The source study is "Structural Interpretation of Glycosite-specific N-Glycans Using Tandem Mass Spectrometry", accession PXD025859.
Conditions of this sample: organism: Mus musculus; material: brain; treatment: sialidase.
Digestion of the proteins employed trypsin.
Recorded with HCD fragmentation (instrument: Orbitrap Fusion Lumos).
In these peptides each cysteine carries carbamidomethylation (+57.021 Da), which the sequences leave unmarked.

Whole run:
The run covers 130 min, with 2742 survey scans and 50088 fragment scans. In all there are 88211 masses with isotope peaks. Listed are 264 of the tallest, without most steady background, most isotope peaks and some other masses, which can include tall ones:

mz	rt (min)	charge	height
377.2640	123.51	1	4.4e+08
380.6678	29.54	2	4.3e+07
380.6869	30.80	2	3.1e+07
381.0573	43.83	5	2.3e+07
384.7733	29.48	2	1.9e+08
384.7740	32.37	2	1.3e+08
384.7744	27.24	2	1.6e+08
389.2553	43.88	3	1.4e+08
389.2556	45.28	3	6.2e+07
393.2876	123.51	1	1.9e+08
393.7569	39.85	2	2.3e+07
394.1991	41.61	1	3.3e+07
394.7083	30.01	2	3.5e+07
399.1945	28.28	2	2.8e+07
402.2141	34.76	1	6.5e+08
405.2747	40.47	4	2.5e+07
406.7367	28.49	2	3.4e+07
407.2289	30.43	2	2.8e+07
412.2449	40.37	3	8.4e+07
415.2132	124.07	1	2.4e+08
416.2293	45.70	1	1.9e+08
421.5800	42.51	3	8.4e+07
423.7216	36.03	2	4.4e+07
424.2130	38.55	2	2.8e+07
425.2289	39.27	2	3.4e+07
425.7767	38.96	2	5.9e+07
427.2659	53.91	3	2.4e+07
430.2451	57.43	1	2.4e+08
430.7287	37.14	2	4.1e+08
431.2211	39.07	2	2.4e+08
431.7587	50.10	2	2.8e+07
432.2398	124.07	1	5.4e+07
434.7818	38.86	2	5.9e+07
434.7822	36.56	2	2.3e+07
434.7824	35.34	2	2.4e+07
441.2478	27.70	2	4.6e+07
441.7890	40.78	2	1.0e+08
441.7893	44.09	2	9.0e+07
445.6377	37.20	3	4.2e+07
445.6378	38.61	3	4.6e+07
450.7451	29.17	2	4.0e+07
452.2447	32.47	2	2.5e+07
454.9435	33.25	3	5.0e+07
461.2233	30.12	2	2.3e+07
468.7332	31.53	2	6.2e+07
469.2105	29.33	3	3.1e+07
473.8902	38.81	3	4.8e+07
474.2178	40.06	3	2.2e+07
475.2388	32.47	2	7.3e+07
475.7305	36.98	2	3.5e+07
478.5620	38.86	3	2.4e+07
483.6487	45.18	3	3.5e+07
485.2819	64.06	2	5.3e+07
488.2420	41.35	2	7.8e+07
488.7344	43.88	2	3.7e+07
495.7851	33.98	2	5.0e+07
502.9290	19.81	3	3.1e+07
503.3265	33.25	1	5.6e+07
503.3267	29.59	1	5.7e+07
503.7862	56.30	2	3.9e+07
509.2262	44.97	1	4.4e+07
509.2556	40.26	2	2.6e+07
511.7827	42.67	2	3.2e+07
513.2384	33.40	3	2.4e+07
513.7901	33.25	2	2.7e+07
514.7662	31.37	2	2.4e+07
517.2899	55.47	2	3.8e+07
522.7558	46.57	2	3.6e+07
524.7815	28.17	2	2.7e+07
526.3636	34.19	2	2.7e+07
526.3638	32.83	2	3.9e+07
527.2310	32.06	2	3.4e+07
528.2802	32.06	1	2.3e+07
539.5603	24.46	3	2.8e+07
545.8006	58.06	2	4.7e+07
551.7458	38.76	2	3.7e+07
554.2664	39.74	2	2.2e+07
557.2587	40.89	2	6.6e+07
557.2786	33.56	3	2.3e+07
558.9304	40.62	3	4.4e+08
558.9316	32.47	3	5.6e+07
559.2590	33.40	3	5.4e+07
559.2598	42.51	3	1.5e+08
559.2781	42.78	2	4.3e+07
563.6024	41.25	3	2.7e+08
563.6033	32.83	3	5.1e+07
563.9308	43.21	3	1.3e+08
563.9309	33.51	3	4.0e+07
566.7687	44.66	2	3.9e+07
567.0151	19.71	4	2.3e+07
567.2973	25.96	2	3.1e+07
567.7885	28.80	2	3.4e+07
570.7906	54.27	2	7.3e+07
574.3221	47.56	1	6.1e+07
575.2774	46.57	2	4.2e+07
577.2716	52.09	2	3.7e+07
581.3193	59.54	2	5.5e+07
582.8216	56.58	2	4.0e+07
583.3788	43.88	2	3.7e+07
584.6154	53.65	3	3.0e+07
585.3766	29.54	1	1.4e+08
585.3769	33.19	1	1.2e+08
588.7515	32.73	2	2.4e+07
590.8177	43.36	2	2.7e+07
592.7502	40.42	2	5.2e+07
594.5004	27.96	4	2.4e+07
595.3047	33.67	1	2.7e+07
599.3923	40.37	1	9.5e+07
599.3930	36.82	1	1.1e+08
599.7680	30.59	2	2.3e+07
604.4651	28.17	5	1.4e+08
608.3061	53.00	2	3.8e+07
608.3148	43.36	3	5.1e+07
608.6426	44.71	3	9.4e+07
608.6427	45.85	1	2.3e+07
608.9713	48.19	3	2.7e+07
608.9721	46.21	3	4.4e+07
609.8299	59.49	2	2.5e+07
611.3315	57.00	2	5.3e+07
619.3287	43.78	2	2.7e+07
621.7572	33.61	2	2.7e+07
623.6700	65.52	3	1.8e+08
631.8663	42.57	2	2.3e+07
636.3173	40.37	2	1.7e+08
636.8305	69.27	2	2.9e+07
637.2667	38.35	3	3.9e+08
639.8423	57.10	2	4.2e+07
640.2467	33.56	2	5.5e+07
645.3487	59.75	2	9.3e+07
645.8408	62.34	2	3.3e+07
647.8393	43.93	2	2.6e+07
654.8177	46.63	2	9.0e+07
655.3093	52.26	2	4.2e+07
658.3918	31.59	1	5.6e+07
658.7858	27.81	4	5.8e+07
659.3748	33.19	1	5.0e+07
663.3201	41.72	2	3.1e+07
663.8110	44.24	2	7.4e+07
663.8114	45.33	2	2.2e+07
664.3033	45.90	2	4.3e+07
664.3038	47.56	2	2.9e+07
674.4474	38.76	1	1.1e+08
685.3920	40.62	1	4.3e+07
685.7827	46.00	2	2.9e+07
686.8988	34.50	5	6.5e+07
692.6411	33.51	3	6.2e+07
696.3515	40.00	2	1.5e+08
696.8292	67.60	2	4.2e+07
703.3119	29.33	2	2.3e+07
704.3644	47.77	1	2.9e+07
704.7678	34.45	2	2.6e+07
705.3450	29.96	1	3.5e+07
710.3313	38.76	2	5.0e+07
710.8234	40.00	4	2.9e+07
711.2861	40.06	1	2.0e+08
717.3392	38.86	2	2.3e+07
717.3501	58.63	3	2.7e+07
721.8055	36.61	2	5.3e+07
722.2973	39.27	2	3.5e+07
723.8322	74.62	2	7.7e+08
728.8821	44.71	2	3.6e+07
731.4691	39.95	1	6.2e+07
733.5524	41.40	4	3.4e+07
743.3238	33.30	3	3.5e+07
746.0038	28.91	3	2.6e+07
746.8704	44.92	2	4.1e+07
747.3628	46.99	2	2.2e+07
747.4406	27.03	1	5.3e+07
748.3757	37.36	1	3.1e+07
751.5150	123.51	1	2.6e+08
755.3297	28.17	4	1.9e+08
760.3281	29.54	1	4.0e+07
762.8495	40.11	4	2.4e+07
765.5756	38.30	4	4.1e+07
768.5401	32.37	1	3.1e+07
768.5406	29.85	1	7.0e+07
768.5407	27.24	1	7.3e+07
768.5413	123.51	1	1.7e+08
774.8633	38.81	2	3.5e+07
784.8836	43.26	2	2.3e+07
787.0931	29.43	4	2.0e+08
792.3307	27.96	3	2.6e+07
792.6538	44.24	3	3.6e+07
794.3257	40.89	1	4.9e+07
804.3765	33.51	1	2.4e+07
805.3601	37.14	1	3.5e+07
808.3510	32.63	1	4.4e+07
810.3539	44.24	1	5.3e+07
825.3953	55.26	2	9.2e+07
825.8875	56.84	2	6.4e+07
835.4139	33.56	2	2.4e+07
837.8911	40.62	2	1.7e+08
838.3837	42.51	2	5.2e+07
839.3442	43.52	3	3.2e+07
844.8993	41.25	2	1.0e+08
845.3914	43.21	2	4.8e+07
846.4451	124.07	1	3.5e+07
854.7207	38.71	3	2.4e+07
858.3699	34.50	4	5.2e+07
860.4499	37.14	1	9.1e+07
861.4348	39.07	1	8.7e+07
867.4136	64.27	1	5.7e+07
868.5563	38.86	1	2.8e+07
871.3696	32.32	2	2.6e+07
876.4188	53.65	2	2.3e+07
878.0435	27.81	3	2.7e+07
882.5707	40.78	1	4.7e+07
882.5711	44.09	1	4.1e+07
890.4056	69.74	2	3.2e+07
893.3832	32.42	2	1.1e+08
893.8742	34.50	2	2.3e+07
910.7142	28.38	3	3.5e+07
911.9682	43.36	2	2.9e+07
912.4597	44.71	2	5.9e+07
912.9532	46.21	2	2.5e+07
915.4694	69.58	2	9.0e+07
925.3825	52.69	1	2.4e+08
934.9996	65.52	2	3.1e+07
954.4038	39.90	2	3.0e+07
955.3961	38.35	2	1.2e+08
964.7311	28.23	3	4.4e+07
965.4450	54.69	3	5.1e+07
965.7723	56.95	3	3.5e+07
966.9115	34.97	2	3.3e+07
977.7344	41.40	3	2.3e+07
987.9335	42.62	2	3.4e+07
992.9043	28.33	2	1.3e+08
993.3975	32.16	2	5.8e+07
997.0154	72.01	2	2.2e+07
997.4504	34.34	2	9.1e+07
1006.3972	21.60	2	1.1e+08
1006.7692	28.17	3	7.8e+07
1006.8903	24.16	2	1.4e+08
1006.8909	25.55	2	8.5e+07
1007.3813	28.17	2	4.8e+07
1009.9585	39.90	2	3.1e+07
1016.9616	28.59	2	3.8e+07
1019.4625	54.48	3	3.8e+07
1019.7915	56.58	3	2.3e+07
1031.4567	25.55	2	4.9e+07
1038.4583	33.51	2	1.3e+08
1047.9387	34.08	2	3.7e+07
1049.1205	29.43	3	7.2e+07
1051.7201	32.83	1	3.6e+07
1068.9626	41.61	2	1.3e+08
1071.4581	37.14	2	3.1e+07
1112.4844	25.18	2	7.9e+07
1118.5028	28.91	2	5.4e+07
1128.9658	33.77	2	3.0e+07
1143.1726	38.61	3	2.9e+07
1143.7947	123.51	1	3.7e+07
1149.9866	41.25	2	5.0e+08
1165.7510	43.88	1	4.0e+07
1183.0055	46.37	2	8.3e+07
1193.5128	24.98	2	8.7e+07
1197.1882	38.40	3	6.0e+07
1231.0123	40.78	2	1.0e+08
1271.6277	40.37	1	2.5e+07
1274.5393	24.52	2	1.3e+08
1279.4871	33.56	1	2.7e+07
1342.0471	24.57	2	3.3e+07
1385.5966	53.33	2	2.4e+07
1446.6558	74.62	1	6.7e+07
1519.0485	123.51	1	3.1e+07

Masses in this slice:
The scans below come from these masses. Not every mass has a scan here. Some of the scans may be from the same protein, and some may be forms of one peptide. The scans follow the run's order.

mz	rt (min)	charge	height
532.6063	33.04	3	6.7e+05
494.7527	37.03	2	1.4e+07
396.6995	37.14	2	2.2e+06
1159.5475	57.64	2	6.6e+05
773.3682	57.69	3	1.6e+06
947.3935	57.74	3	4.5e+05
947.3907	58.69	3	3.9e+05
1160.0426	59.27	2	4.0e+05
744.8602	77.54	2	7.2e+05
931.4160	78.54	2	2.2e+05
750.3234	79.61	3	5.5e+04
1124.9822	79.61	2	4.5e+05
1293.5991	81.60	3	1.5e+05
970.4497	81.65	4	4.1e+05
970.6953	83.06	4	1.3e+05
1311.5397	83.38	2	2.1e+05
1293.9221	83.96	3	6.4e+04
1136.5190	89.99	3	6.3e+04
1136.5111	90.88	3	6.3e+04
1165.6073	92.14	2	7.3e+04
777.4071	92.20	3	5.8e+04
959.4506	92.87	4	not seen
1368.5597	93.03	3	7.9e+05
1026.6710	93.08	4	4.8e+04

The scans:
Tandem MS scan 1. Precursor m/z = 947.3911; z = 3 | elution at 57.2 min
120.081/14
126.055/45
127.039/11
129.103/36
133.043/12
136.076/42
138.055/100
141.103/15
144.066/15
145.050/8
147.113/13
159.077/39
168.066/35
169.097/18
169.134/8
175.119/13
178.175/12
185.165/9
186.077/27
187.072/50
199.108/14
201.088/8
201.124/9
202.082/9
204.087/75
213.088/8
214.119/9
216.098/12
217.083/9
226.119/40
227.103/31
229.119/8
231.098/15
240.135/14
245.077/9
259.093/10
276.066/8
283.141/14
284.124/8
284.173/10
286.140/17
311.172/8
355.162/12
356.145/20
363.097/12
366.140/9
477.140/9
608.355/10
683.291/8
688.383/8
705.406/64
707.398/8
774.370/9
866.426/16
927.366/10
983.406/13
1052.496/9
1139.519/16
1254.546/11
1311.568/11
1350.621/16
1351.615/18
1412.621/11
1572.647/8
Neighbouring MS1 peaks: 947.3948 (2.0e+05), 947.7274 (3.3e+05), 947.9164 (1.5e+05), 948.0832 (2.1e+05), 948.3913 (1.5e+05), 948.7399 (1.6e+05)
Candidate: DAVNSCDITEYCTGDSGQ[+0.9840]CPPN[+0.9840]LHK (prob. 95%)
From: Disintegrin and metalloproteinase domain-containing protein 23 (Adam23, Q9R1V7)
Explained peaks: 129.103 y(1)-H2O | 133.043 imm. C(cam) | 136.076 imm. Y | 147.113 y(1) | 159.077 a(2) | 187.072 b(2) | 284.173 y(2) | 286.140 b(3) | 363.097 int(SCD) | 477.140 int(NSCD) | 866.426 y(7) | 983.406 y(17)(2+) | 1052.496 y(9) | 1139.519 y(10) | 1254.546 y(11) | 1311.568 y(12) | 1412.621 y(13) | 1572.647 y(14)

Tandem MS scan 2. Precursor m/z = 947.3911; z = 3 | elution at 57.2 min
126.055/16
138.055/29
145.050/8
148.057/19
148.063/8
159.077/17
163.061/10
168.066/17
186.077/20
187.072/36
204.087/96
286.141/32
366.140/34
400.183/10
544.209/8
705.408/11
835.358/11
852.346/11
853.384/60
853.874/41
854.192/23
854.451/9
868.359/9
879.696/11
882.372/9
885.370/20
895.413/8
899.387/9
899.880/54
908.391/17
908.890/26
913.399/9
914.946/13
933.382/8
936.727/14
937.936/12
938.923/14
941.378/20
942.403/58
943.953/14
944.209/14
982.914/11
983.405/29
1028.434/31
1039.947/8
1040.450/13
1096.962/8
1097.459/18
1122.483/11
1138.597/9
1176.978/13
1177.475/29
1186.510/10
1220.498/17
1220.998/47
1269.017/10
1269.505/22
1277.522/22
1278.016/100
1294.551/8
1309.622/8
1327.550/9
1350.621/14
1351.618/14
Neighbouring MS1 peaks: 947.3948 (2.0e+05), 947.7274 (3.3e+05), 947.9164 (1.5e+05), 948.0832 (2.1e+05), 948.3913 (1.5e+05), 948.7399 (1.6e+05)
Same precursor as scan 1 and at about the same time. Shared peaks include scan 1's b(2), b(3) and y(17)(2+).
Candidate: DAVNSCDITEYCTGDSGQ[+0.9840]CPPN[+0.9840]LHK (prob. 75%)
From: Disintegrin and metalloproteinase domain-containing protein 23 (Adam23, Q9R1V7), if the peptide is right
Explained peaks: 159.077 a(2) | 187.072 b(2) | 286.141 b(3) | 400.183 b(4) | 852.346 y(22)(3+) | 868.359 y(15)(2+) | 885.370 y(23)(3+) | 941.378 prec-H2O(3+) | 983.405 y(17)(2+) | 1039.947 y(18)(2+) | 1040.450 y(18)(2+) isotope | 1097.459 y(19)(2+) | 1122.483 y(10)-NH3 | 1177.475 y(20)(2+) | 1220.998 y(21)(2+) | 1269.017 y(22)-H2O(2+) | 1269.505 y(22)-NH3(2+) | 1278.016 y(22)(2+) | 1294.551 y(12)-NH3 | 1327.550 y(23)(2+)

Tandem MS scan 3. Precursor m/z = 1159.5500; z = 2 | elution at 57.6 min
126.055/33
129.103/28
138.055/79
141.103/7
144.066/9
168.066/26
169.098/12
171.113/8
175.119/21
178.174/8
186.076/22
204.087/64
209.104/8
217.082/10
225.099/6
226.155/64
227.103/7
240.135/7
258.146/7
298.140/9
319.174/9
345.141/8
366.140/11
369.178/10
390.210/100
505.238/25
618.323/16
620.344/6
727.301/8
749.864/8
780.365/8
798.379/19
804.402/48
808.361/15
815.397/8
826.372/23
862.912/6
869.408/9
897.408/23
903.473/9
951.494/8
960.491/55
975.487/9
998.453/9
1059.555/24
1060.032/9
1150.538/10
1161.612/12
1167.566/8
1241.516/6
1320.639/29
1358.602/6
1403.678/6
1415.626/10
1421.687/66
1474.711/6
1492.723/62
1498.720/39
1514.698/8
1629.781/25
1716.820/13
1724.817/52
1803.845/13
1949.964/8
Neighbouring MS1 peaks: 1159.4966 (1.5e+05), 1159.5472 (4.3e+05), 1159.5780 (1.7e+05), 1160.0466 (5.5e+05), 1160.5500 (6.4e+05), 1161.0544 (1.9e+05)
Candidate: VASEQSSHATCTVGVWIDAGSR (prob. 99%)
From: Cytochrome b-c1 complex subunit 1, mitochondrial (Uqcrc1, Q9CZ13)
Explained peaks: 171.113 b(2) | 175.119 y(1) | 209.104 int(HA) | 217.082 int(SE) | 225.099 int(SH) | 240.135 b(3)-H2O | 258.146 b(3) | 319.174 y(3) | 345.141 int(SEQ) | 369.178 b(4)-H2O | 390.210 y(4) | 505.238 y(5) | 618.323 y(6) | 798.379 a(8) | 804.402 y(7) | 808.361 b(8)-H2O | 815.397 y(15)(2+) | 826.372 b(8) | 869.408 a(9) | 897.408 b(9) | 903.473 y(8) | 960.491 y(9) | 998.453 b(10) | 1059.555 y(10) | 1150.538 prec-H2O(2+) | 1241.516 b(12)-H2O | 1320.639 y(12) | 1358.602 b(13) | 1403.678 y(13)-H2O | 1415.626 b(14) | 1421.687 y(13) | 1474.711 y(14)-H2O | 1492.723 y(14) | 1514.698 b(15) | 1629.781 y(15) | 1716.820 y(16) | 1803.845 y(17)

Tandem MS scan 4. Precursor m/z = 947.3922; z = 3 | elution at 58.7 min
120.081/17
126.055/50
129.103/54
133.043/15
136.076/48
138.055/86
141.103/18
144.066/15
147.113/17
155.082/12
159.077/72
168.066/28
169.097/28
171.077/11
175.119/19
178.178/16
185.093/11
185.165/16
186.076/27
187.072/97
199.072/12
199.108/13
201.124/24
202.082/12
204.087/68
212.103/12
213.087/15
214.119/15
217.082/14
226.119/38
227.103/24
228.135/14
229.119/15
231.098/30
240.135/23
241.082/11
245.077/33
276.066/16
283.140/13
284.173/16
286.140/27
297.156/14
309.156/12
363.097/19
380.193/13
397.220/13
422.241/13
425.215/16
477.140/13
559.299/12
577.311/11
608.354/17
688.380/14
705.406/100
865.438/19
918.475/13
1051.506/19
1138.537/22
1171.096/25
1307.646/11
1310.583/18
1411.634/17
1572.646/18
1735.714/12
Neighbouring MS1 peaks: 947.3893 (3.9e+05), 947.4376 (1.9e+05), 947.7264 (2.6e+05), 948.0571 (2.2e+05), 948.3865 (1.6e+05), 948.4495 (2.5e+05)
The same precursor as scan 1, but 2 min later. A modification may sit on another residue here, which would move the fragments between the two sites. The peaks in common include scan 1's b(2), b(3), y(1) and y(2).
Candidate: DAVN[+0.9840]SCDITEYCTGDSGQ[+0.9840]CPPNLHK (prob. 60%); alternatively DAVNSCDITEYCTGDSGQ[+0.9840]CPPNLHK at M+1 (prob. 15%)
From: Disintegrin and metalloproteinase domain-containing protein 23 (Adam23, Q9R1V7), if the peptide is right
Explained peaks for the first candidate: 129.103 y(1)-H2O | 133.043 imm. C(cam) | 136.076 imm. Y | 147.113 y(1) | 159.077 a(2) | 187.072 b(2) | 284.173 y(2) | 286.140 b(3) | 309.156 int(PPN) | 363.097 int(N[+0.9840]SC) | 422.241 int(PPNL) | 559.299 int(PPNLH) | 608.354 y(5) | 688.380 y(6)-NH3 | 705.406 y(6) | 865.438 y(7) | 1051.506 y(9) | 1138.537 y(10) | 1310.583 y(12) | 1411.634 y(13)

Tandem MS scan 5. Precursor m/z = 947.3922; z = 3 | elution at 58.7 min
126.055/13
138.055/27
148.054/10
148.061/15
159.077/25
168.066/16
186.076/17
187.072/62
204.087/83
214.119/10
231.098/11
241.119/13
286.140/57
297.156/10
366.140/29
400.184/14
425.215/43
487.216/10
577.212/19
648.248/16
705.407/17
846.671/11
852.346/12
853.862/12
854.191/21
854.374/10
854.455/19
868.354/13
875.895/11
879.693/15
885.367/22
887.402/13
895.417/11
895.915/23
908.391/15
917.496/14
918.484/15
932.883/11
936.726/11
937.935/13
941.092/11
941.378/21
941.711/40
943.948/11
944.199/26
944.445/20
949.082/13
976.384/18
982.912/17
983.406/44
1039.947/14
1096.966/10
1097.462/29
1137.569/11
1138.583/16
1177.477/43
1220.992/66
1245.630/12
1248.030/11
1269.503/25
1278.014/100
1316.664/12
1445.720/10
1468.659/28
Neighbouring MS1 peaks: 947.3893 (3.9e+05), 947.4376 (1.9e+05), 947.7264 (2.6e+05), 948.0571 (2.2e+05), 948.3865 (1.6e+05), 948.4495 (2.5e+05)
Candidate: no confident match

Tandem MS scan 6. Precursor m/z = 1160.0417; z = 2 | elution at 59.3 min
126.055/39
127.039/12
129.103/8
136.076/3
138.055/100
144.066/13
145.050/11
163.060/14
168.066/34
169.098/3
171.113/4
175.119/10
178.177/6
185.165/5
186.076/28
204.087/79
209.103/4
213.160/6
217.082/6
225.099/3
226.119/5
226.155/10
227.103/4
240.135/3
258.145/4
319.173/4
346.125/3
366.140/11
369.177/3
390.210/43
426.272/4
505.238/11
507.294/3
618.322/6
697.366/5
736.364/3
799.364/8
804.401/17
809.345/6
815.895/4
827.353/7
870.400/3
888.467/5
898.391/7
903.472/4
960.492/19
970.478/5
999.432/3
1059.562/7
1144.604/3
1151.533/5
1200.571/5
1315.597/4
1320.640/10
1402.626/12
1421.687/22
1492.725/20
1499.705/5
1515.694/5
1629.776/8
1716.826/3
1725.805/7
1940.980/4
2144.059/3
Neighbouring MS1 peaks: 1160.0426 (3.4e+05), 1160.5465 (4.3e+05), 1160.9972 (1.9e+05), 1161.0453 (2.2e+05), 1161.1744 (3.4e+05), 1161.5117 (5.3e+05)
Relative to scan 3, this peptide measures about 0.98 Da heavier. Recurring here: that scan's y(8), y(9), y(10), y(12), y(13), y(14), y(15) and y(16). Shifted by that mass: scan 3's b(8) to 827.353, b(9) to 898.391, b(10) to 999.432.
Candidate: VASEQ[+0.9840]SSHATCTVGVWIDAGSR (prob. 95%)
From: Cytochrome b-c1 complex subunit 1, mitochondrial (Uqcrc1, Q9CZ13)
Explained peaks: 171.113 b(2) | 175.119 y(1) | 240.135 b(3)-H2O | 258.145 b(3) | 319.173 y(3) | 346.125 int(SEQ[+0.9840]) | 369.177 b(4)-H2O | 390.210 y(4) | 505.238 y(5) | 618.322 y(6) | 799.364 a(8) | 804.401 y(7) | 809.345 b(8)-H2O | 827.353 b(8) | 870.400 a(9) | 898.391 b(9) | 903.472 y(8) | 960.492 y(9) | 999.432 b(10) | 1059.562 y(10) | 1151.533 prec-NH3(2+) | 1320.640 y(12) | 1421.687 y(13) | 1492.725 y(14) | 1629.776 y(15) | 1716.826 y(16)

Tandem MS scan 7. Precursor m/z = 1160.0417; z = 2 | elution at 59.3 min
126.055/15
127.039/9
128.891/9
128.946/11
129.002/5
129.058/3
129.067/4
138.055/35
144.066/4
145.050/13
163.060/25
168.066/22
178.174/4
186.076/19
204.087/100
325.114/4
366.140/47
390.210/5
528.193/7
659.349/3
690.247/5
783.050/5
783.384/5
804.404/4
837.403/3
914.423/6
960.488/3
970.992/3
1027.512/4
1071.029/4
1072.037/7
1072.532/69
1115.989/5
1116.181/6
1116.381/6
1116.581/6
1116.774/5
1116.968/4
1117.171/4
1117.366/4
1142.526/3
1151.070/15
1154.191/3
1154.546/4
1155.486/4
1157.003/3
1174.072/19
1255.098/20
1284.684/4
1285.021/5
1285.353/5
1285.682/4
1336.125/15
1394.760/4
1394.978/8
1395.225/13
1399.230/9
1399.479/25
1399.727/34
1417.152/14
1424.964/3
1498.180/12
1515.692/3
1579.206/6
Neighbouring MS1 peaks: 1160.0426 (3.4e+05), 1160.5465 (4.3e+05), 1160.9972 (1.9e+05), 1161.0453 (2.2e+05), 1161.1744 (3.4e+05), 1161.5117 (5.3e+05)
Candidate: VASEQ[+0.9840]SSHATCTVGVWIDAGSR (prob. 20%); alternatively IYSSEDKNAQRHHSSWAM[+15.9949]R (prob. 5%)
From: Cytochrome b-c1 complex subunit 1, mitochondrial (Uqcrc1, Q9CZ13), if the peptide is right
Explained peaks for the first candidate: 390.210 y(4) | 804.404 y(7) | 960.488 y(9) | 1515.692 b(15)

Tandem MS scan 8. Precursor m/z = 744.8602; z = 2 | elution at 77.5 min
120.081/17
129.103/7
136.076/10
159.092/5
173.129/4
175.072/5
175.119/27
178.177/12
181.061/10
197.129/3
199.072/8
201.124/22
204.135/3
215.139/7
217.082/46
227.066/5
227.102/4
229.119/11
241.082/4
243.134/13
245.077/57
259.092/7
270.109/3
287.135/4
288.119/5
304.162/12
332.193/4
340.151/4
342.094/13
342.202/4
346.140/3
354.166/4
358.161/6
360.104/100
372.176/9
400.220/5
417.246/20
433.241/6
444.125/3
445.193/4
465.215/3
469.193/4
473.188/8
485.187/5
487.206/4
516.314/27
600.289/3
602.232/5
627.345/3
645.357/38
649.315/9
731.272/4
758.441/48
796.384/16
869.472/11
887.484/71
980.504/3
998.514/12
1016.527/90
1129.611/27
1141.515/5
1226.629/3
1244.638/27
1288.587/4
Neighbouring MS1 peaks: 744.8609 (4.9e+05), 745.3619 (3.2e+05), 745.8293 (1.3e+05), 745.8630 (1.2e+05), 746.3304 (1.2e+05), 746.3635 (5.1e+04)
Candidate: DEDLEELEVLER (prob. 99%)
From: Reticulon-4 (Rtn4, Q99P72)
Explained peaks: 175.119 y(1) | 201.124 int(DL-CO) | 215.139 int(LE-CO) | 217.082 a(2) | 227.066 b(2)-H2O | 229.119 int(DL) | 241.082 int(EE-H2O) | 243.134 int(LE) | 245.077 b(2) | 259.092 int(EE) | 287.135 y(2)-NH3 | 304.162 y(2) | 340.151 int(EDL-H2O) | 342.094 b(3)-H2O | 342.202 int(LEV) | 354.166 int(LEE-H2O) | 358.161 int(EDL) | 360.104 b(3) | 372.176 int(LEE) | 400.220 y(3)-NH3 | 417.246 y(3) | 445.193 a(4) | 473.188 b(4) | 487.206 int(EDLE) | 516.314 y(4) | 602.232 b(5) | 627.345 y(5)-H2O | 645.357 y(5) | 731.272 b(6) | 758.441 y(6) | 869.472 y(7)-H2O | 887.484 y(7) | 998.514 y(8)-H2O | 1016.527 y(8) | 1129.611 y(9) | 1226.629 y(10)-H2O | 1244.638 y(10)

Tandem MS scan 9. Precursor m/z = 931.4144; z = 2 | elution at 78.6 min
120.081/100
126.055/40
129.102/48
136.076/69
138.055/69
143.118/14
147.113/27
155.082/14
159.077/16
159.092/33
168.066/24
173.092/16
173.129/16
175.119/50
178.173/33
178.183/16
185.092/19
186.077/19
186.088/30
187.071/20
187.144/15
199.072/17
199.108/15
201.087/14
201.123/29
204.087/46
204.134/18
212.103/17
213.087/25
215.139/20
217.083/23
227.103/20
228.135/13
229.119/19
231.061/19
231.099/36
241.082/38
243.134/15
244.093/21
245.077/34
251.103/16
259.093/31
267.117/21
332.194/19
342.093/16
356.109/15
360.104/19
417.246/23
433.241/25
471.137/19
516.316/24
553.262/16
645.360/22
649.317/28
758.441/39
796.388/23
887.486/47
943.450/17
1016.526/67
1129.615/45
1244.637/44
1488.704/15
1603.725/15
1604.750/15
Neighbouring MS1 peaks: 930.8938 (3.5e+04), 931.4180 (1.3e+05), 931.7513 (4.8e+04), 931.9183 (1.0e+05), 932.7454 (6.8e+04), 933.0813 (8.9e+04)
Against scan 8, this peptide measures about 373.11 Da heavier. The peaks in common include that scan's y(3), y(4), y(5), y(6), y(7), y(8), y(9) and y(10).
Candidate: EEDDEDLEELEVLER (prob. 99%)
From: Reticulon-4 (Rtn4, Q99P72)
Explained peaks: 175.119 y(1) | 231.099 a(2) | 241.082 b(2)-H2O | 259.093 b(2) | 342.093 int(EDD-H2O) | 356.109 b(3)-H2O | 360.104 int(EDD) | 417.246 y(3) | 471.137 b(4)-H2O | 516.316 y(4) | 645.360 y(5) | 758.441 y(6) | 887.486 y(7) | 1016.526 y(8) | 1129.615 y(9) | 1244.637 y(10) | 1488.704 y(12) | 1603.725 y(13)

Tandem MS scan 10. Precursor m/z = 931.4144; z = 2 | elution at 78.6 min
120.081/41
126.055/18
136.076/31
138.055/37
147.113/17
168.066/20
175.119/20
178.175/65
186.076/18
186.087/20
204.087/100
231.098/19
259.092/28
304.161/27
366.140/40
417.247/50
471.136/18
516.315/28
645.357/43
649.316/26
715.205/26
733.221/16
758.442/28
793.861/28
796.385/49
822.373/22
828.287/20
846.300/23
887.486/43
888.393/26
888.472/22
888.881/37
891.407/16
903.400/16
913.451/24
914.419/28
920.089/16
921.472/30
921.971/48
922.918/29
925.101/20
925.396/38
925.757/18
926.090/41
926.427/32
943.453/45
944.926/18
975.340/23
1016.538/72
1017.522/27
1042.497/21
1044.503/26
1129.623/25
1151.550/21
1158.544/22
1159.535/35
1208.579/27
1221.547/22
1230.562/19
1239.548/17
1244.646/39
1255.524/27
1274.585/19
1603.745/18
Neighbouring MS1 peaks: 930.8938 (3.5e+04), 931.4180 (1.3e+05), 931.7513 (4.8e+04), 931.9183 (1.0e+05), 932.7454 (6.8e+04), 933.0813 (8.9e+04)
Same precursor as scan 9 and at about the same time. The peaks in common include that scan's y(4), y(5), y(6), y(7), y(8), y(9), y(10) and y(13).
Candidate: EEDDEDLEELEVLER (prob. 99%)
From: Reticulon-4 (Rtn4, Q99P72)
Explained peaks: 175.119 y(1) | 231.098 a(2) | 259.092 b(2) | 304.161 y(2) | 417.247 y(3) | 471.136 b(4)-H2O | 516.315 y(4) | 645.357 y(5) | 715.205 b(6)-H2O | 733.221 b(6) | 758.442 y(6) | 793.861 y(13)-NH3(2+) | 828.287 b(7)-H2O | 846.300 b(7) | 887.486 y(7) | 975.340 b(8) | 1016.538 y(8) | 1129.623 y(9) | 1244.646 y(10) | 1603.745 y(13)

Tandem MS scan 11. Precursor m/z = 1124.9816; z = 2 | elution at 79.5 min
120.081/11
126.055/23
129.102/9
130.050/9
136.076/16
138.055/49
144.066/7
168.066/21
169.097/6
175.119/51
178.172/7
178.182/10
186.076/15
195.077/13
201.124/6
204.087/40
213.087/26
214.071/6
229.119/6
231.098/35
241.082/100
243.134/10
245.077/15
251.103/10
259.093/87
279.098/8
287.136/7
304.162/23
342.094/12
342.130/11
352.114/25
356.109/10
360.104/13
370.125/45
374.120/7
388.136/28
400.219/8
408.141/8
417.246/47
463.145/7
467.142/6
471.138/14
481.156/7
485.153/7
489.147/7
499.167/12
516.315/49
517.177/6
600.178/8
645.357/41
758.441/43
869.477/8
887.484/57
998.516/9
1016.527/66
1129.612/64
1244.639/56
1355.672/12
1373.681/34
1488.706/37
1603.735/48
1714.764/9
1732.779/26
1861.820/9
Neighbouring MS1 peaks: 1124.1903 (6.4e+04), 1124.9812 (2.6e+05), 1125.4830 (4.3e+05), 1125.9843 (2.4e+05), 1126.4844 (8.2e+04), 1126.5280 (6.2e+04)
Compared with scan 9, the neutral mass is about 387.13 Da heavier. Recurring here: that scan's y(5), y(6), y(7), y(8), y(9), y(10), y(12) and y(13).
Candidate: EEEEEDDEDLEELEVLER (prob. 99%)
From: Reticulon-4 (Rtn4, Q99P72)
Explained peaks: 175.119 y(1) | 201.124 int(DL-CO) | 229.119 int(DL) | 231.098 a(2) | 241.082 b(2)-H2O | 243.134 int(LE) | 245.077 int(ED) | 259.093 b(2) | 287.136 y(2)-NH3 | 304.162 y(2) | 342.094 int(EDD-H2O) | 356.109 int(EED-H2O) | 360.104 int(EDD) | 370.125 b(3)-H2O | 374.120 int(EED) | 388.136 b(3) | 400.219 y(3)-NH3 | 417.246 y(3) | 489.147 int(EEDD) | 499.167 b(4)-H2O | 516.315 y(4) | 517.177 b(4) | 645.357 y(5) | 758.441 y(6) | 869.477 y(7)-H2O | 887.484 y(7) | 998.516 y(8)-H2O | 1016.527 y(8) | 1129.612 y(9) | 1244.639 y(10) | 1355.672 y(11)-H2O | 1373.681 y(11) | 1488.706 y(12) | 1603.735 y(13) | 1714.764 y(14)-H2O | 1732.779 y(14) | 1861.820 y(15)

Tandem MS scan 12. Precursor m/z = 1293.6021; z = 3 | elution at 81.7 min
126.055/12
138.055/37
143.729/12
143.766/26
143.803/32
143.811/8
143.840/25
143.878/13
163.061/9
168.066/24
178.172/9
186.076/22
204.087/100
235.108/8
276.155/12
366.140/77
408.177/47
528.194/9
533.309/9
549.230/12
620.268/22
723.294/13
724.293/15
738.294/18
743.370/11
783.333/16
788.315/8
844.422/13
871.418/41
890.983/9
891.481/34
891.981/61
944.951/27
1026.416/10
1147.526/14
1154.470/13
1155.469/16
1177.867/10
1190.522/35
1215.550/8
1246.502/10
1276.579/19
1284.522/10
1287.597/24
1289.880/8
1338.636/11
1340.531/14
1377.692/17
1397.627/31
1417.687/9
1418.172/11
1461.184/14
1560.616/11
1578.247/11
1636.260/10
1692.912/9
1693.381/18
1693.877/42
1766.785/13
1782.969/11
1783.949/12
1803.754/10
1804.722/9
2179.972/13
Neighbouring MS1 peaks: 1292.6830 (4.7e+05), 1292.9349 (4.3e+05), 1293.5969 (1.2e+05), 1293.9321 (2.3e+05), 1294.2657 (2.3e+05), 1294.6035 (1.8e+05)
Candidate: AYITCDSFSSATESTAANIFPVLEDHTSENKTDEK (prob. 60%)
From: Reticulon-4 (Rtn4, Q99P72), if the peptide is right
Explained peaks: 235.108 b(2) | 276.155 y(2) | 724.293 b(6) | 871.418 y(15)(2+) | 944.951 y(16)(2+) | 1177.867 y(32)(3+) | 1215.550 y(33)(3+) | 1287.597 prec-H2O(3+) | 1338.636 y(24)(2+) | 1417.687 y(26)(2+) | 1461.184 y(27)(2+) | 1578.247 y(29)(2+)

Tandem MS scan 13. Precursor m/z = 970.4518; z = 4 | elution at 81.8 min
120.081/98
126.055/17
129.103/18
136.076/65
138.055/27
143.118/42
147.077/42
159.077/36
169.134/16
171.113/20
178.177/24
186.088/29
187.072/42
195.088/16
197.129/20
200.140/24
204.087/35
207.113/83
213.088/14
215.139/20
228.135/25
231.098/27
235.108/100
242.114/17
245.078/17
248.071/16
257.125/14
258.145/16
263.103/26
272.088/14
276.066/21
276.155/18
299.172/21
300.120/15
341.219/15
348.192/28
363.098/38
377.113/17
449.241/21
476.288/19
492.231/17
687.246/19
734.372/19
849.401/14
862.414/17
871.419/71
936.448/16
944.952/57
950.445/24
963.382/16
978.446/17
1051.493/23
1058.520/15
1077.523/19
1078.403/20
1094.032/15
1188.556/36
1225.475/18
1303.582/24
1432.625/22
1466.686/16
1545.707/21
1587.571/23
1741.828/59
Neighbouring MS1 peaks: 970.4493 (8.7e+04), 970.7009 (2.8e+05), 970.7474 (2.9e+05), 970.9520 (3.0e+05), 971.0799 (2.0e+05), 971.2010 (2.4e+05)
Candidate: AYITCDSFSSATESTAANIFPVLEDHTSENKTDEK (prob. 90%)
From: Reticulon-4 (Rtn4, Q99P72)
Explained peaks: 120.081 imm. F | 129.103 y(1)-H2O | 136.076 imm. Y | 159.077 int(SA) | 169.134 int(PV-CO) | 186.088 int(AN) | 197.129 int(PV) | 200.140 int(NI-CO) | 207.113 a(2) | 213.088 int(TE-H2O) | 215.139 int(IT) | 228.135 int(NI) | 231.098 int(TE) | 235.108 b(2) | 245.078 int(ED) | 248.071 int(CD-CO) | 257.125 int(AAN) | 258.145 y(2)-H2O | 276.066 int(CD) | 276.155 y(2) | 299.172 int(ANI) | 348.192 b(3) | 363.098 int(CDS) | 377.113 int(TCD) | 449.241 b(4) | 492.231 y(4) | 734.372 y(6) | 862.414 y(15)-H2O(2+) | 871.419 y(15)(2+) | 936.448 y(16)-NH3(2+) | 944.952 y(16)(2+) | 950.445 y(8) | 1051.493 y(9) | 1058.520 y(18)(2+) | 1094.032 y(19)(2+) | 1188.556 y(10) | 1303.582 y(11) | 1432.625 y(12) | 1545.707 y(13) | 1741.828 y(15)

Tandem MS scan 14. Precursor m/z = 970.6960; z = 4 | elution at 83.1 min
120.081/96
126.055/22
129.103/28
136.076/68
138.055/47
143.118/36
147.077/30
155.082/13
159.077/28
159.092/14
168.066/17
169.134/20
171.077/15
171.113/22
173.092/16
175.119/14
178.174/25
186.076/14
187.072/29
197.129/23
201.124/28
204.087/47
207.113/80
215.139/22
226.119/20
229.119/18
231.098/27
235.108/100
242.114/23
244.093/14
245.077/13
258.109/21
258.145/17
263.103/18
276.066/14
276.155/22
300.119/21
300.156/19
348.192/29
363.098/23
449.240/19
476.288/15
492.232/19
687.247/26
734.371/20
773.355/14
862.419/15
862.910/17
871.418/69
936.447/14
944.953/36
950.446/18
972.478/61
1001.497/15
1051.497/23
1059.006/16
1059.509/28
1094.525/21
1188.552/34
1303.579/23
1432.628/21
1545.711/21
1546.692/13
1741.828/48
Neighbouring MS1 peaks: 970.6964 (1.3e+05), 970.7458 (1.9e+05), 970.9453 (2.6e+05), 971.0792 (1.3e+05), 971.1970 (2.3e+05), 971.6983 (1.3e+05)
Against scan 13, this peptide measures about 0.98 Da heavier. The peaks in common include that scan's y(9), y(10), y(11), y(12), y(13), y(15), y(15)(2+) and y(16)(2+). Moved by the same mass, divided by the ion's charge: scan 13's y(18)(2+) to 1059.006, y(19)(2+) to 1094.525.
Candidate: AYITCDSFSSATESTAAN[+0.9840]IFPVLEDHTSENKTDEK (prob. 98%)
From: Reticulon-4 (Rtn4, Q99P72)
Explained peaks: 120.081 imm. F | 129.103 y(1)-H2O | 136.076 imm. Y | 155.082 int(AT-H2O) | 159.077 int(SA) | 169.134 int(PV-CO) | 173.092 int(AT) | 187.072 int(AN[+0.9840]) | 197.129 int(PV) | 201.124 int(N[+0.9840]I-CO) | 207.113 a(2) | 215.139 int(IT) | 229.119 int(N[+0.9840]I) | 231.098 int(TE) | 235.108 b(2) | 244.093 int(EN) | 245.077 int(ED) | 258.109 int(AAN[+0.9840]) | 258.145 y(2)-H2O | 276.066 int(CD) | 276.155 y(2) | 300.156 int(AN[+0.9840]I) | 348.192 b(3) | 363.098 int(CDS) | 449.240 b(4) | 492.232 y(4) | 734.371 y(6) | 773.355 y(13)(2+) | 862.419 y(15)-H2O(2+) | 862.910 y(15)-NH3(2+) | 871.418 y(15)(2+) | 936.447 y(16)-NH3(2+) | 944.953 y(16)(2+) | 950.446 y(8) | 1001.497 y(17)(2+) | 1051.497 y(9) | 1059.006 y(18)(2+) | 1059.509 y(18)(2+) isotope | 1094.525 y(19)(2+) | 1188.552 y(10) | 1303.579 y(11) | 1432.628 y(12) | 1545.711 y(13) | 1741.828 y(15)

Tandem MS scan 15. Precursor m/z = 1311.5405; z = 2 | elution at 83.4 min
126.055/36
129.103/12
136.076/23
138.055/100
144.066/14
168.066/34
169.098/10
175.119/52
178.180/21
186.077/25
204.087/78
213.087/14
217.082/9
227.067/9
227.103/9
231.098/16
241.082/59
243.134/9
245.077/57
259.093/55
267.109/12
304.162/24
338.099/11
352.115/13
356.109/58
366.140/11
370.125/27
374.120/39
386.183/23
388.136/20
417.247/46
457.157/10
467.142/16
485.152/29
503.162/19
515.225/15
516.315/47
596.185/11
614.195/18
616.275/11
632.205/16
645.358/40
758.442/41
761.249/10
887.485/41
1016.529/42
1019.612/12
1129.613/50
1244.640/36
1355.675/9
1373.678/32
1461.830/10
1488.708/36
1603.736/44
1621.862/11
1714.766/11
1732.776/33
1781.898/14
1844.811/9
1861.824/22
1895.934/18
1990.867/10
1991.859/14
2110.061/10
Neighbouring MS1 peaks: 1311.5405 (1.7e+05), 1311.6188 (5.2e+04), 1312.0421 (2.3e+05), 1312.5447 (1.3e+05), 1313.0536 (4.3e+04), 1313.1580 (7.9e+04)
Relative to scan 11, the neutral mass is about 373.12 Da heavier. Recurring here: that scan's y(8), y(9), y(10), y(11), y(12), y(13), y(14) and y(15). Moved by the same mass: that scan's b(3) to 761.249 (b(6) here).
Candidate: EEDEEEEEDDEDLEELEVLER (prob. 99%)
From: Reticulon-4 (Rtn4, Q99P72)
Explained peaks: 175.119 y(1) | 217.082 int(ED-CO) | 227.067 int(ED-H2O) | 231.098 a(2) | 241.082 b(2)-H2O | 243.134 int(LE) | 245.077 int(ED) | 259.093 b(2) | 304.162 y(2) | 356.109 b(3)-H2O | 370.125 int(EEE-H2O) | 374.120 b(3) | 388.136 int(EEE) | 417.247 y(3) | 485.152 b(4)-H2O | 503.162 b(4) | 516.315 y(4) | 614.195 b(5)-H2O | 632.205 b(5) | 645.358 y(5) | 758.442 y(6) | 761.249 b(6) | 887.485 y(7) | 1016.529 y(8) | 1129.613 y(9) | 1244.640 y(10) | 1355.675 y(11)-H2O | 1373.678 y(11) | 1488.708 y(12) | 1603.736 y(13) | 1714.766 y(14)-H2O | 1732.776 y(14) | 1844.811 y(15)-NH3 | 1861.824 y(15) | 1990.867 y(16) | 1991.859 y(16) isotope

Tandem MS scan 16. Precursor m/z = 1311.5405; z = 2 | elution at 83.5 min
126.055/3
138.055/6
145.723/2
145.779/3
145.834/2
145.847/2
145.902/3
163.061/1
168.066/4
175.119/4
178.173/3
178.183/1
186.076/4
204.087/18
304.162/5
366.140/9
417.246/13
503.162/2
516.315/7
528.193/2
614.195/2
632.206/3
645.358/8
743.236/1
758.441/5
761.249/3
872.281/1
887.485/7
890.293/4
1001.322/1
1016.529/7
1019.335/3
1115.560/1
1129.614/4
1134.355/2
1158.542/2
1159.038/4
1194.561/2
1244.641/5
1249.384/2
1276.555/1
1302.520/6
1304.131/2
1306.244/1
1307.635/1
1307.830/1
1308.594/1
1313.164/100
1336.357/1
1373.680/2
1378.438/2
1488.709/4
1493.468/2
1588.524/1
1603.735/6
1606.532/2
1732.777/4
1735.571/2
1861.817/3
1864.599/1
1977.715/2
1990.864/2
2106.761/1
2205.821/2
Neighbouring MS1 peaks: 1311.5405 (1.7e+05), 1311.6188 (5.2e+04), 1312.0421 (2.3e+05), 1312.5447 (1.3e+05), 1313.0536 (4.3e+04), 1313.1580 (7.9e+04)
The same precursor as scan 15 and at about the same time. Shared peaks include scan 15's y(9), y(10), y(11), y(12), y(13), y(14), y(15) and y(16).
Candidate: EEDEEEEEDDEDLEELEVLER (prob. 99%)
From: Reticulon-4 (Rtn4, Q99P72)
Explained peaks: 175.119 y(1) | 304.162 y(2) | 417.246 y(3) | 503.162 b(4) | 516.315 y(4) | 614.195 b(5)-H2O | 632.206 b(5) | 645.358 y(5) | 743.236 b(6)-H2O | 758.441 y(6) | 761.249 b(6) | 872.281 b(7)-H2O | 887.485 y(7) | 890.293 b(7) | 1001.322 b(8)-H2O | 1016.529 y(8) | 1019.335 b(8) | 1129.614 y(9) | 1134.355 b(9) | 1244.641 y(10) | 1249.384 b(10) | 1302.520 prec-H2O(2+) | 1373.680 y(11) | 1378.438 b(11) | 1488.709 y(12) | 1493.468 b(12) | 1588.524 b(13)-H2O | 1603.735 y(13) | 1606.532 b(13) | 1732.777 y(14) | 1735.571 b(14) | 1861.817 y(15) | 1977.715 b(16) | 1990.864 y(16) | 2106.761 b(17) | 2205.821 b(18)

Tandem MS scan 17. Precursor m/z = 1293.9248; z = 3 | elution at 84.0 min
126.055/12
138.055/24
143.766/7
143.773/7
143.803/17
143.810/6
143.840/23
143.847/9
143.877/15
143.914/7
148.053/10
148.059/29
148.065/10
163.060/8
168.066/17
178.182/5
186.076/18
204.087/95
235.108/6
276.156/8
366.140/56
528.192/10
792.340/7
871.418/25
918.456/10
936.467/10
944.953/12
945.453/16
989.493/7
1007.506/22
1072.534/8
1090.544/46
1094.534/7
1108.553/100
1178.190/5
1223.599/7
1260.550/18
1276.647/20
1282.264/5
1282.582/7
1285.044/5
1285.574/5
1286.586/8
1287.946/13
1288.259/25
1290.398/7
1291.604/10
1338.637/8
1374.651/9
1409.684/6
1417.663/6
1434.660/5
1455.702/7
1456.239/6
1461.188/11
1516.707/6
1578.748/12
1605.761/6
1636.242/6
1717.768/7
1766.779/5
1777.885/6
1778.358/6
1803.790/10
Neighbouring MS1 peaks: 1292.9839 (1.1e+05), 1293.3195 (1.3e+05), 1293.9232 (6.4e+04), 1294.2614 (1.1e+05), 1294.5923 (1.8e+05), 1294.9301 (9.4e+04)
Candidate: unknown

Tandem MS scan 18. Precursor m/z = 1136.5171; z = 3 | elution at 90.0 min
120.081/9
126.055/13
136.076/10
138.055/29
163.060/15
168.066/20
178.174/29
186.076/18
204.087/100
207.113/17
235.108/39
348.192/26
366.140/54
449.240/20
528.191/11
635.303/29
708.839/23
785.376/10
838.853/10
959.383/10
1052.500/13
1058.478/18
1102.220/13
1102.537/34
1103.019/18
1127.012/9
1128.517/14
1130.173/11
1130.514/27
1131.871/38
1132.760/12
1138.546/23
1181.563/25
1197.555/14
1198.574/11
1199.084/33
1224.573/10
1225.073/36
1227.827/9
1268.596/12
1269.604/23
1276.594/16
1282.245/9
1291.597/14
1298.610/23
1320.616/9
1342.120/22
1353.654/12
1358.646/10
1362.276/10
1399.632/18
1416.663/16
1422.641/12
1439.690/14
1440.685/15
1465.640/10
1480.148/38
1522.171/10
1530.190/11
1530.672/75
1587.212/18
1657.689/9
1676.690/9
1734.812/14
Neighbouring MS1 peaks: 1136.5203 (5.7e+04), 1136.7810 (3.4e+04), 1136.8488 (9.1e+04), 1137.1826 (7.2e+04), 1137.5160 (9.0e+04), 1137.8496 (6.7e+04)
Candidate: not identified

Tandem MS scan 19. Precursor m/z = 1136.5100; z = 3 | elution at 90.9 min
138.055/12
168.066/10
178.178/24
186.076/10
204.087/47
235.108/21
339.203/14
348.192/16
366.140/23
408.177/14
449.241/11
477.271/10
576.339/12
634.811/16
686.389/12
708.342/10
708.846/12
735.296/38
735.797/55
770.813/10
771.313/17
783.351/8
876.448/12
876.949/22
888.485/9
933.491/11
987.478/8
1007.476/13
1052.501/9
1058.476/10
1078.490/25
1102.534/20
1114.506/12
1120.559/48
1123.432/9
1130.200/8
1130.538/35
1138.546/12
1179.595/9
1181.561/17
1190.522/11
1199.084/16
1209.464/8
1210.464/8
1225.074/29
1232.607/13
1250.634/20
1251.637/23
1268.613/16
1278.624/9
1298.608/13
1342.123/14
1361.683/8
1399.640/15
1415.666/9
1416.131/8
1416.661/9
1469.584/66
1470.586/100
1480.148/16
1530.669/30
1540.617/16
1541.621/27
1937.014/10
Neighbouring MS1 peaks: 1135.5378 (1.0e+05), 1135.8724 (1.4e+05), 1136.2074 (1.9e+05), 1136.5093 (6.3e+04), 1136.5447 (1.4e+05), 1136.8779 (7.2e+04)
Candidate: AYITCDSFSSATESTAAN[+0.9840]IFPVLEDHTSENK at M+1 (prob. 80%)
From: Reticulon-4 (Rtn4, Q99P72), if the peptide is right
Explained peaks: 235.108 b(2) | 348.192 b(3) | 449.241 b(4) | 634.811 y(11)(2+) | 708.342 y(12)(2+) | 708.846 y(12)(2+) isotope | 987.478 y(18)(2+) | 1181.561 y(22)(2+) | 1225.074 y(23)(2+) | 1268.613 y(11) | 1298.608 y(24)(2+) | 1342.123 y(25)(2+) | 1399.640 y(26)(2+)

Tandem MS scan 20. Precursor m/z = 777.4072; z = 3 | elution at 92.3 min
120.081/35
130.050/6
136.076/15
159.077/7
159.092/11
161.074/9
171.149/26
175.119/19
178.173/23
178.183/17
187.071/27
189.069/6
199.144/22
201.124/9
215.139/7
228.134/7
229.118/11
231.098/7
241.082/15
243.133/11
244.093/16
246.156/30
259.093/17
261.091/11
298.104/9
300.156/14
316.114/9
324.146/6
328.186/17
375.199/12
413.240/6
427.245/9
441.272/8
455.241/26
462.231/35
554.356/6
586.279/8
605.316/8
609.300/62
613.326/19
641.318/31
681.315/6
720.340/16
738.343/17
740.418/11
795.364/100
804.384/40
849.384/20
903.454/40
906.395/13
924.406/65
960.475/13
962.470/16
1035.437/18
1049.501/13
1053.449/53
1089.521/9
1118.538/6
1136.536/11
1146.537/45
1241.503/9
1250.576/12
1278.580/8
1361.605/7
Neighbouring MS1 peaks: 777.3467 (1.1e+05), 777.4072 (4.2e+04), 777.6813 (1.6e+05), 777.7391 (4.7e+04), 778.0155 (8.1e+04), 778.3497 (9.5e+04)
Candidate: VVELLADIVQNSSLEDSQ[+0.9840]IEK (prob. 90%)
From: Cytochrome b-c1 complex subunit 1, mitochondrial (Uqcrc1, Q9CZ13)
Explained peaks: 171.149 a(2) | 199.144 b(2) | 328.186 b(3) | 441.272 b(4) | 554.356 b(5) | 605.316 y(5) | 681.315 y(12)-NH3(2+) | 720.340 y(6) | 740.418 b(7) | 849.384 y(7) | 962.470 y(8) | 1049.501 y(9) | 1136.536 y(10) | 1250.576 y(11) | 1361.605 y(12)-NH3

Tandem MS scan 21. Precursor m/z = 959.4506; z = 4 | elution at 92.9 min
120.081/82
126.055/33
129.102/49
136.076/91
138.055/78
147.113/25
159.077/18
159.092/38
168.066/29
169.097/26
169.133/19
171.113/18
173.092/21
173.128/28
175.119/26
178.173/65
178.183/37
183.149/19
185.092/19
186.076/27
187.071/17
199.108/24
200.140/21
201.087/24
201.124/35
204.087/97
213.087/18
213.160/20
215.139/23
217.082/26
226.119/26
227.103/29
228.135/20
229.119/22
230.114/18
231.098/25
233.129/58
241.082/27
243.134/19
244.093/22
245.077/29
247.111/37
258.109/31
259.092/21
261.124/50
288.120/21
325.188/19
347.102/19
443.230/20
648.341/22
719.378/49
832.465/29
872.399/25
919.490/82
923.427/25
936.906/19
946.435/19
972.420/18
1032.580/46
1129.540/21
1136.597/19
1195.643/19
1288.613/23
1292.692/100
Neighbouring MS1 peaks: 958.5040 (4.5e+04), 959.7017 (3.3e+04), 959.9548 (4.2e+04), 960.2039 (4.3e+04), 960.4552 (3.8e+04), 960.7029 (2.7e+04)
Candidate: T[+79.9663]SDSKEEIKEPESFNAAAQEAEAPYISIACDLIK (prob. 30%); alternatively TSDS[+79.9663]KEEIKEPESFNAAAQEAEAPYISIACDLIK (prob. 30%); alternatively TS[+79.9663]DSKEEIKEPESFNAAAQEAEAPYISIACDLIK (prob. 25%)
From: Reticulon-4 (Rtn4, Q99P72)
Explained peaks for the first candidate: 120.081 imm. F | 129.102 y(1)-H2O | 136.076 imm. Y | 147.113 y(1) | 347.102 int(ACD) | 648.341 y(5) | 719.378 y(6) | 832.465 y(7) | 872.399 b(8)-H3PO4 | 919.490 y(8) | 923.427 b(17)-H3PO4(2+) | 936.906 b(16)(2+) | 972.420 b(17)(2+) | 1032.580 y(9) | 1129.540 b(10)-H3PO4 | 1195.643 y(10) | 1292.692 y(11)

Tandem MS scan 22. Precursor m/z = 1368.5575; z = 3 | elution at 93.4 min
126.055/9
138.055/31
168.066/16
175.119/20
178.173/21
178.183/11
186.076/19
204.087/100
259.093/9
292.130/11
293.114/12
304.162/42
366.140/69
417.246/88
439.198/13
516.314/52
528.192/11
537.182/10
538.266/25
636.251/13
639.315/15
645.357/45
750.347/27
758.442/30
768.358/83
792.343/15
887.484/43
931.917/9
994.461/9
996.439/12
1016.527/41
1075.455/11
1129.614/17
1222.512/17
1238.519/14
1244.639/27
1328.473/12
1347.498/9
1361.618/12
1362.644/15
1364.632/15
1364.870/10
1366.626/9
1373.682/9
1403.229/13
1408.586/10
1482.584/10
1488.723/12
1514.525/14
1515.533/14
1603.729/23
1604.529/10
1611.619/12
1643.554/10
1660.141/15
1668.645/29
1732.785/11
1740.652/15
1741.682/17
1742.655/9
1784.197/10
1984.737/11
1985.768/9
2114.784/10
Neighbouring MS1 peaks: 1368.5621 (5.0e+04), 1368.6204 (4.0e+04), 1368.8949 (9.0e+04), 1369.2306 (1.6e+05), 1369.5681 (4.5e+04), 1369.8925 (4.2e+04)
Compared with scan 15, the neutral mass is about 1481.58 Da heavier. The peaks in common include scan 15's y(6), y(7), y(8), y(9), y(10), y(11), y(13) and y(14). Moved by the same mass: scan 15's b(4) to 1984.737 (b(16) here).
Candidate: YQFVTEPEDEEDEEDEEEEEDDEDLEELEVLER (prob. 99%)
From: Reticulon-4 (Rtn4, Q99P72)
Explained peaks: 175.119 y(1) | 259.093 int(EE) | 292.130 b(2) | 304.162 y(2) | 417.246 y(3) | 439.198 b(3) | 516.314 y(4) | 538.266 b(4) | 639.315 b(5) | 645.357 y(5) | 750.347 b(6)-H2O | 758.442 y(6) | 768.358 b(6) | 887.484 y(7) | 994.461 b(8) | 1016.527 y(8) | 1129.614 y(9) | 1238.519 b(10) | 1244.639 y(10) | 1373.682 y(11) | 1482.584 b(12) | 1603.729 y(13) | 1660.141 y(27)-NH3(2+) | 1668.645 y(27)(2+) | 1732.785 y(14) | 1984.737 b(16)

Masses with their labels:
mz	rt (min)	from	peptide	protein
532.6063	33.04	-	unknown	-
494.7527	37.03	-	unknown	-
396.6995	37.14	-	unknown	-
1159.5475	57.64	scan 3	VASEQSSHATCTVGVWIDAGSR	Uqcrc1
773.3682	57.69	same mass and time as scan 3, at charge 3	VASEQSSHATCTVGVWIDAGSR	Uqcrc1
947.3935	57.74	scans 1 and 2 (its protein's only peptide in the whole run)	DAVNSCDITEYCTGDSGQ[+0.9840]CPPN[+0.9840]LHK	Adam23 (rests on one peptide)
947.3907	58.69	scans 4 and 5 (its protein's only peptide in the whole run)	DAVN[+0.9840]SCDITEYCTGDSGQ[+0.9840]CPPNLHK (uncertain)	Adam23, if the peptide is right (rests on one peptide)
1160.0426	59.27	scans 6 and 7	VASEQ[+0.9840]SSHATCTVGVWIDAGSR	Uqcrc1
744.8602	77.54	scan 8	DEDLEELEVLER	Rtn4
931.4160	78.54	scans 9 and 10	EEDDEDLEELEVLER	Rtn4
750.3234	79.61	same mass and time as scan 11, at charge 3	EEEEEDDEDLEELEVLER	Rtn4
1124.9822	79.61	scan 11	EEEEEDDEDLEELEVLER	Rtn4
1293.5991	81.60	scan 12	AYITCDSFSSATESTAANIFPVLEDHTSENKTDEK (uncertain)	Rtn4, if the peptide is right
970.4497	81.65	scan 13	AYITCDSFSSATESTAANIFPVLEDHTSENKTDEK	Rtn4
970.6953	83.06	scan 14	AYITCDSFSSATESTAAN[+0.9840]IFPVLEDHTSENKTDEK	Rtn4
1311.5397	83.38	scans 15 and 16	EEDEEEEEDDEDLEELEVLER	Rtn4
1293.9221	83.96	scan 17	unknown	-
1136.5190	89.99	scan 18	unknown	-
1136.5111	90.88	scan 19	AYITCDSFSSATESTAAN[+0.9840]IFPVLEDHTSENK at M+1 (uncertain)	Rtn4, if the peptide is right
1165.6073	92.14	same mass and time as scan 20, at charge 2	VVELLADIVQNSSLEDSQ[+0.9840]IEK	Uqcrc1
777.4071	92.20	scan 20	VVELLADIVQNSSLEDSQ[+0.9840]IEK	Uqcrc1
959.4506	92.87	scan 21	T[+79.9663]SDSKEEIKEPESFNAAAQEAEAPYISIACDLIK (site uncertain)	Rtn4
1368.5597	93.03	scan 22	YQFVTEPEDEEDEEDEEEEEDDEDLEELEVLER	Rtn4
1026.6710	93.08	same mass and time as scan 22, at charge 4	YQFVTEPEDEEDEEDEEEEEDDEDLEELEVLER	Rtn4

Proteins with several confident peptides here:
- Scans 3, 6 and 20: 2 peptides of Cytochrome b-c1 complex subunit 1, mitochondrial (Uqcrc1, Q9CZ13). These scans cover residues 59-80 and 143-163 of its 480 residues. Scan 7 may belong here too.
- Scans 8, 9, 10, 11, 13, 14, 15, 16, 21 and 22: 7 peptides of Reticulon-4 (Rtn4, Q99P72). These scans cover residues 26-58, 440-474 and 648-681 of its 1162 residues. Scans 12 and 19 may belong here too.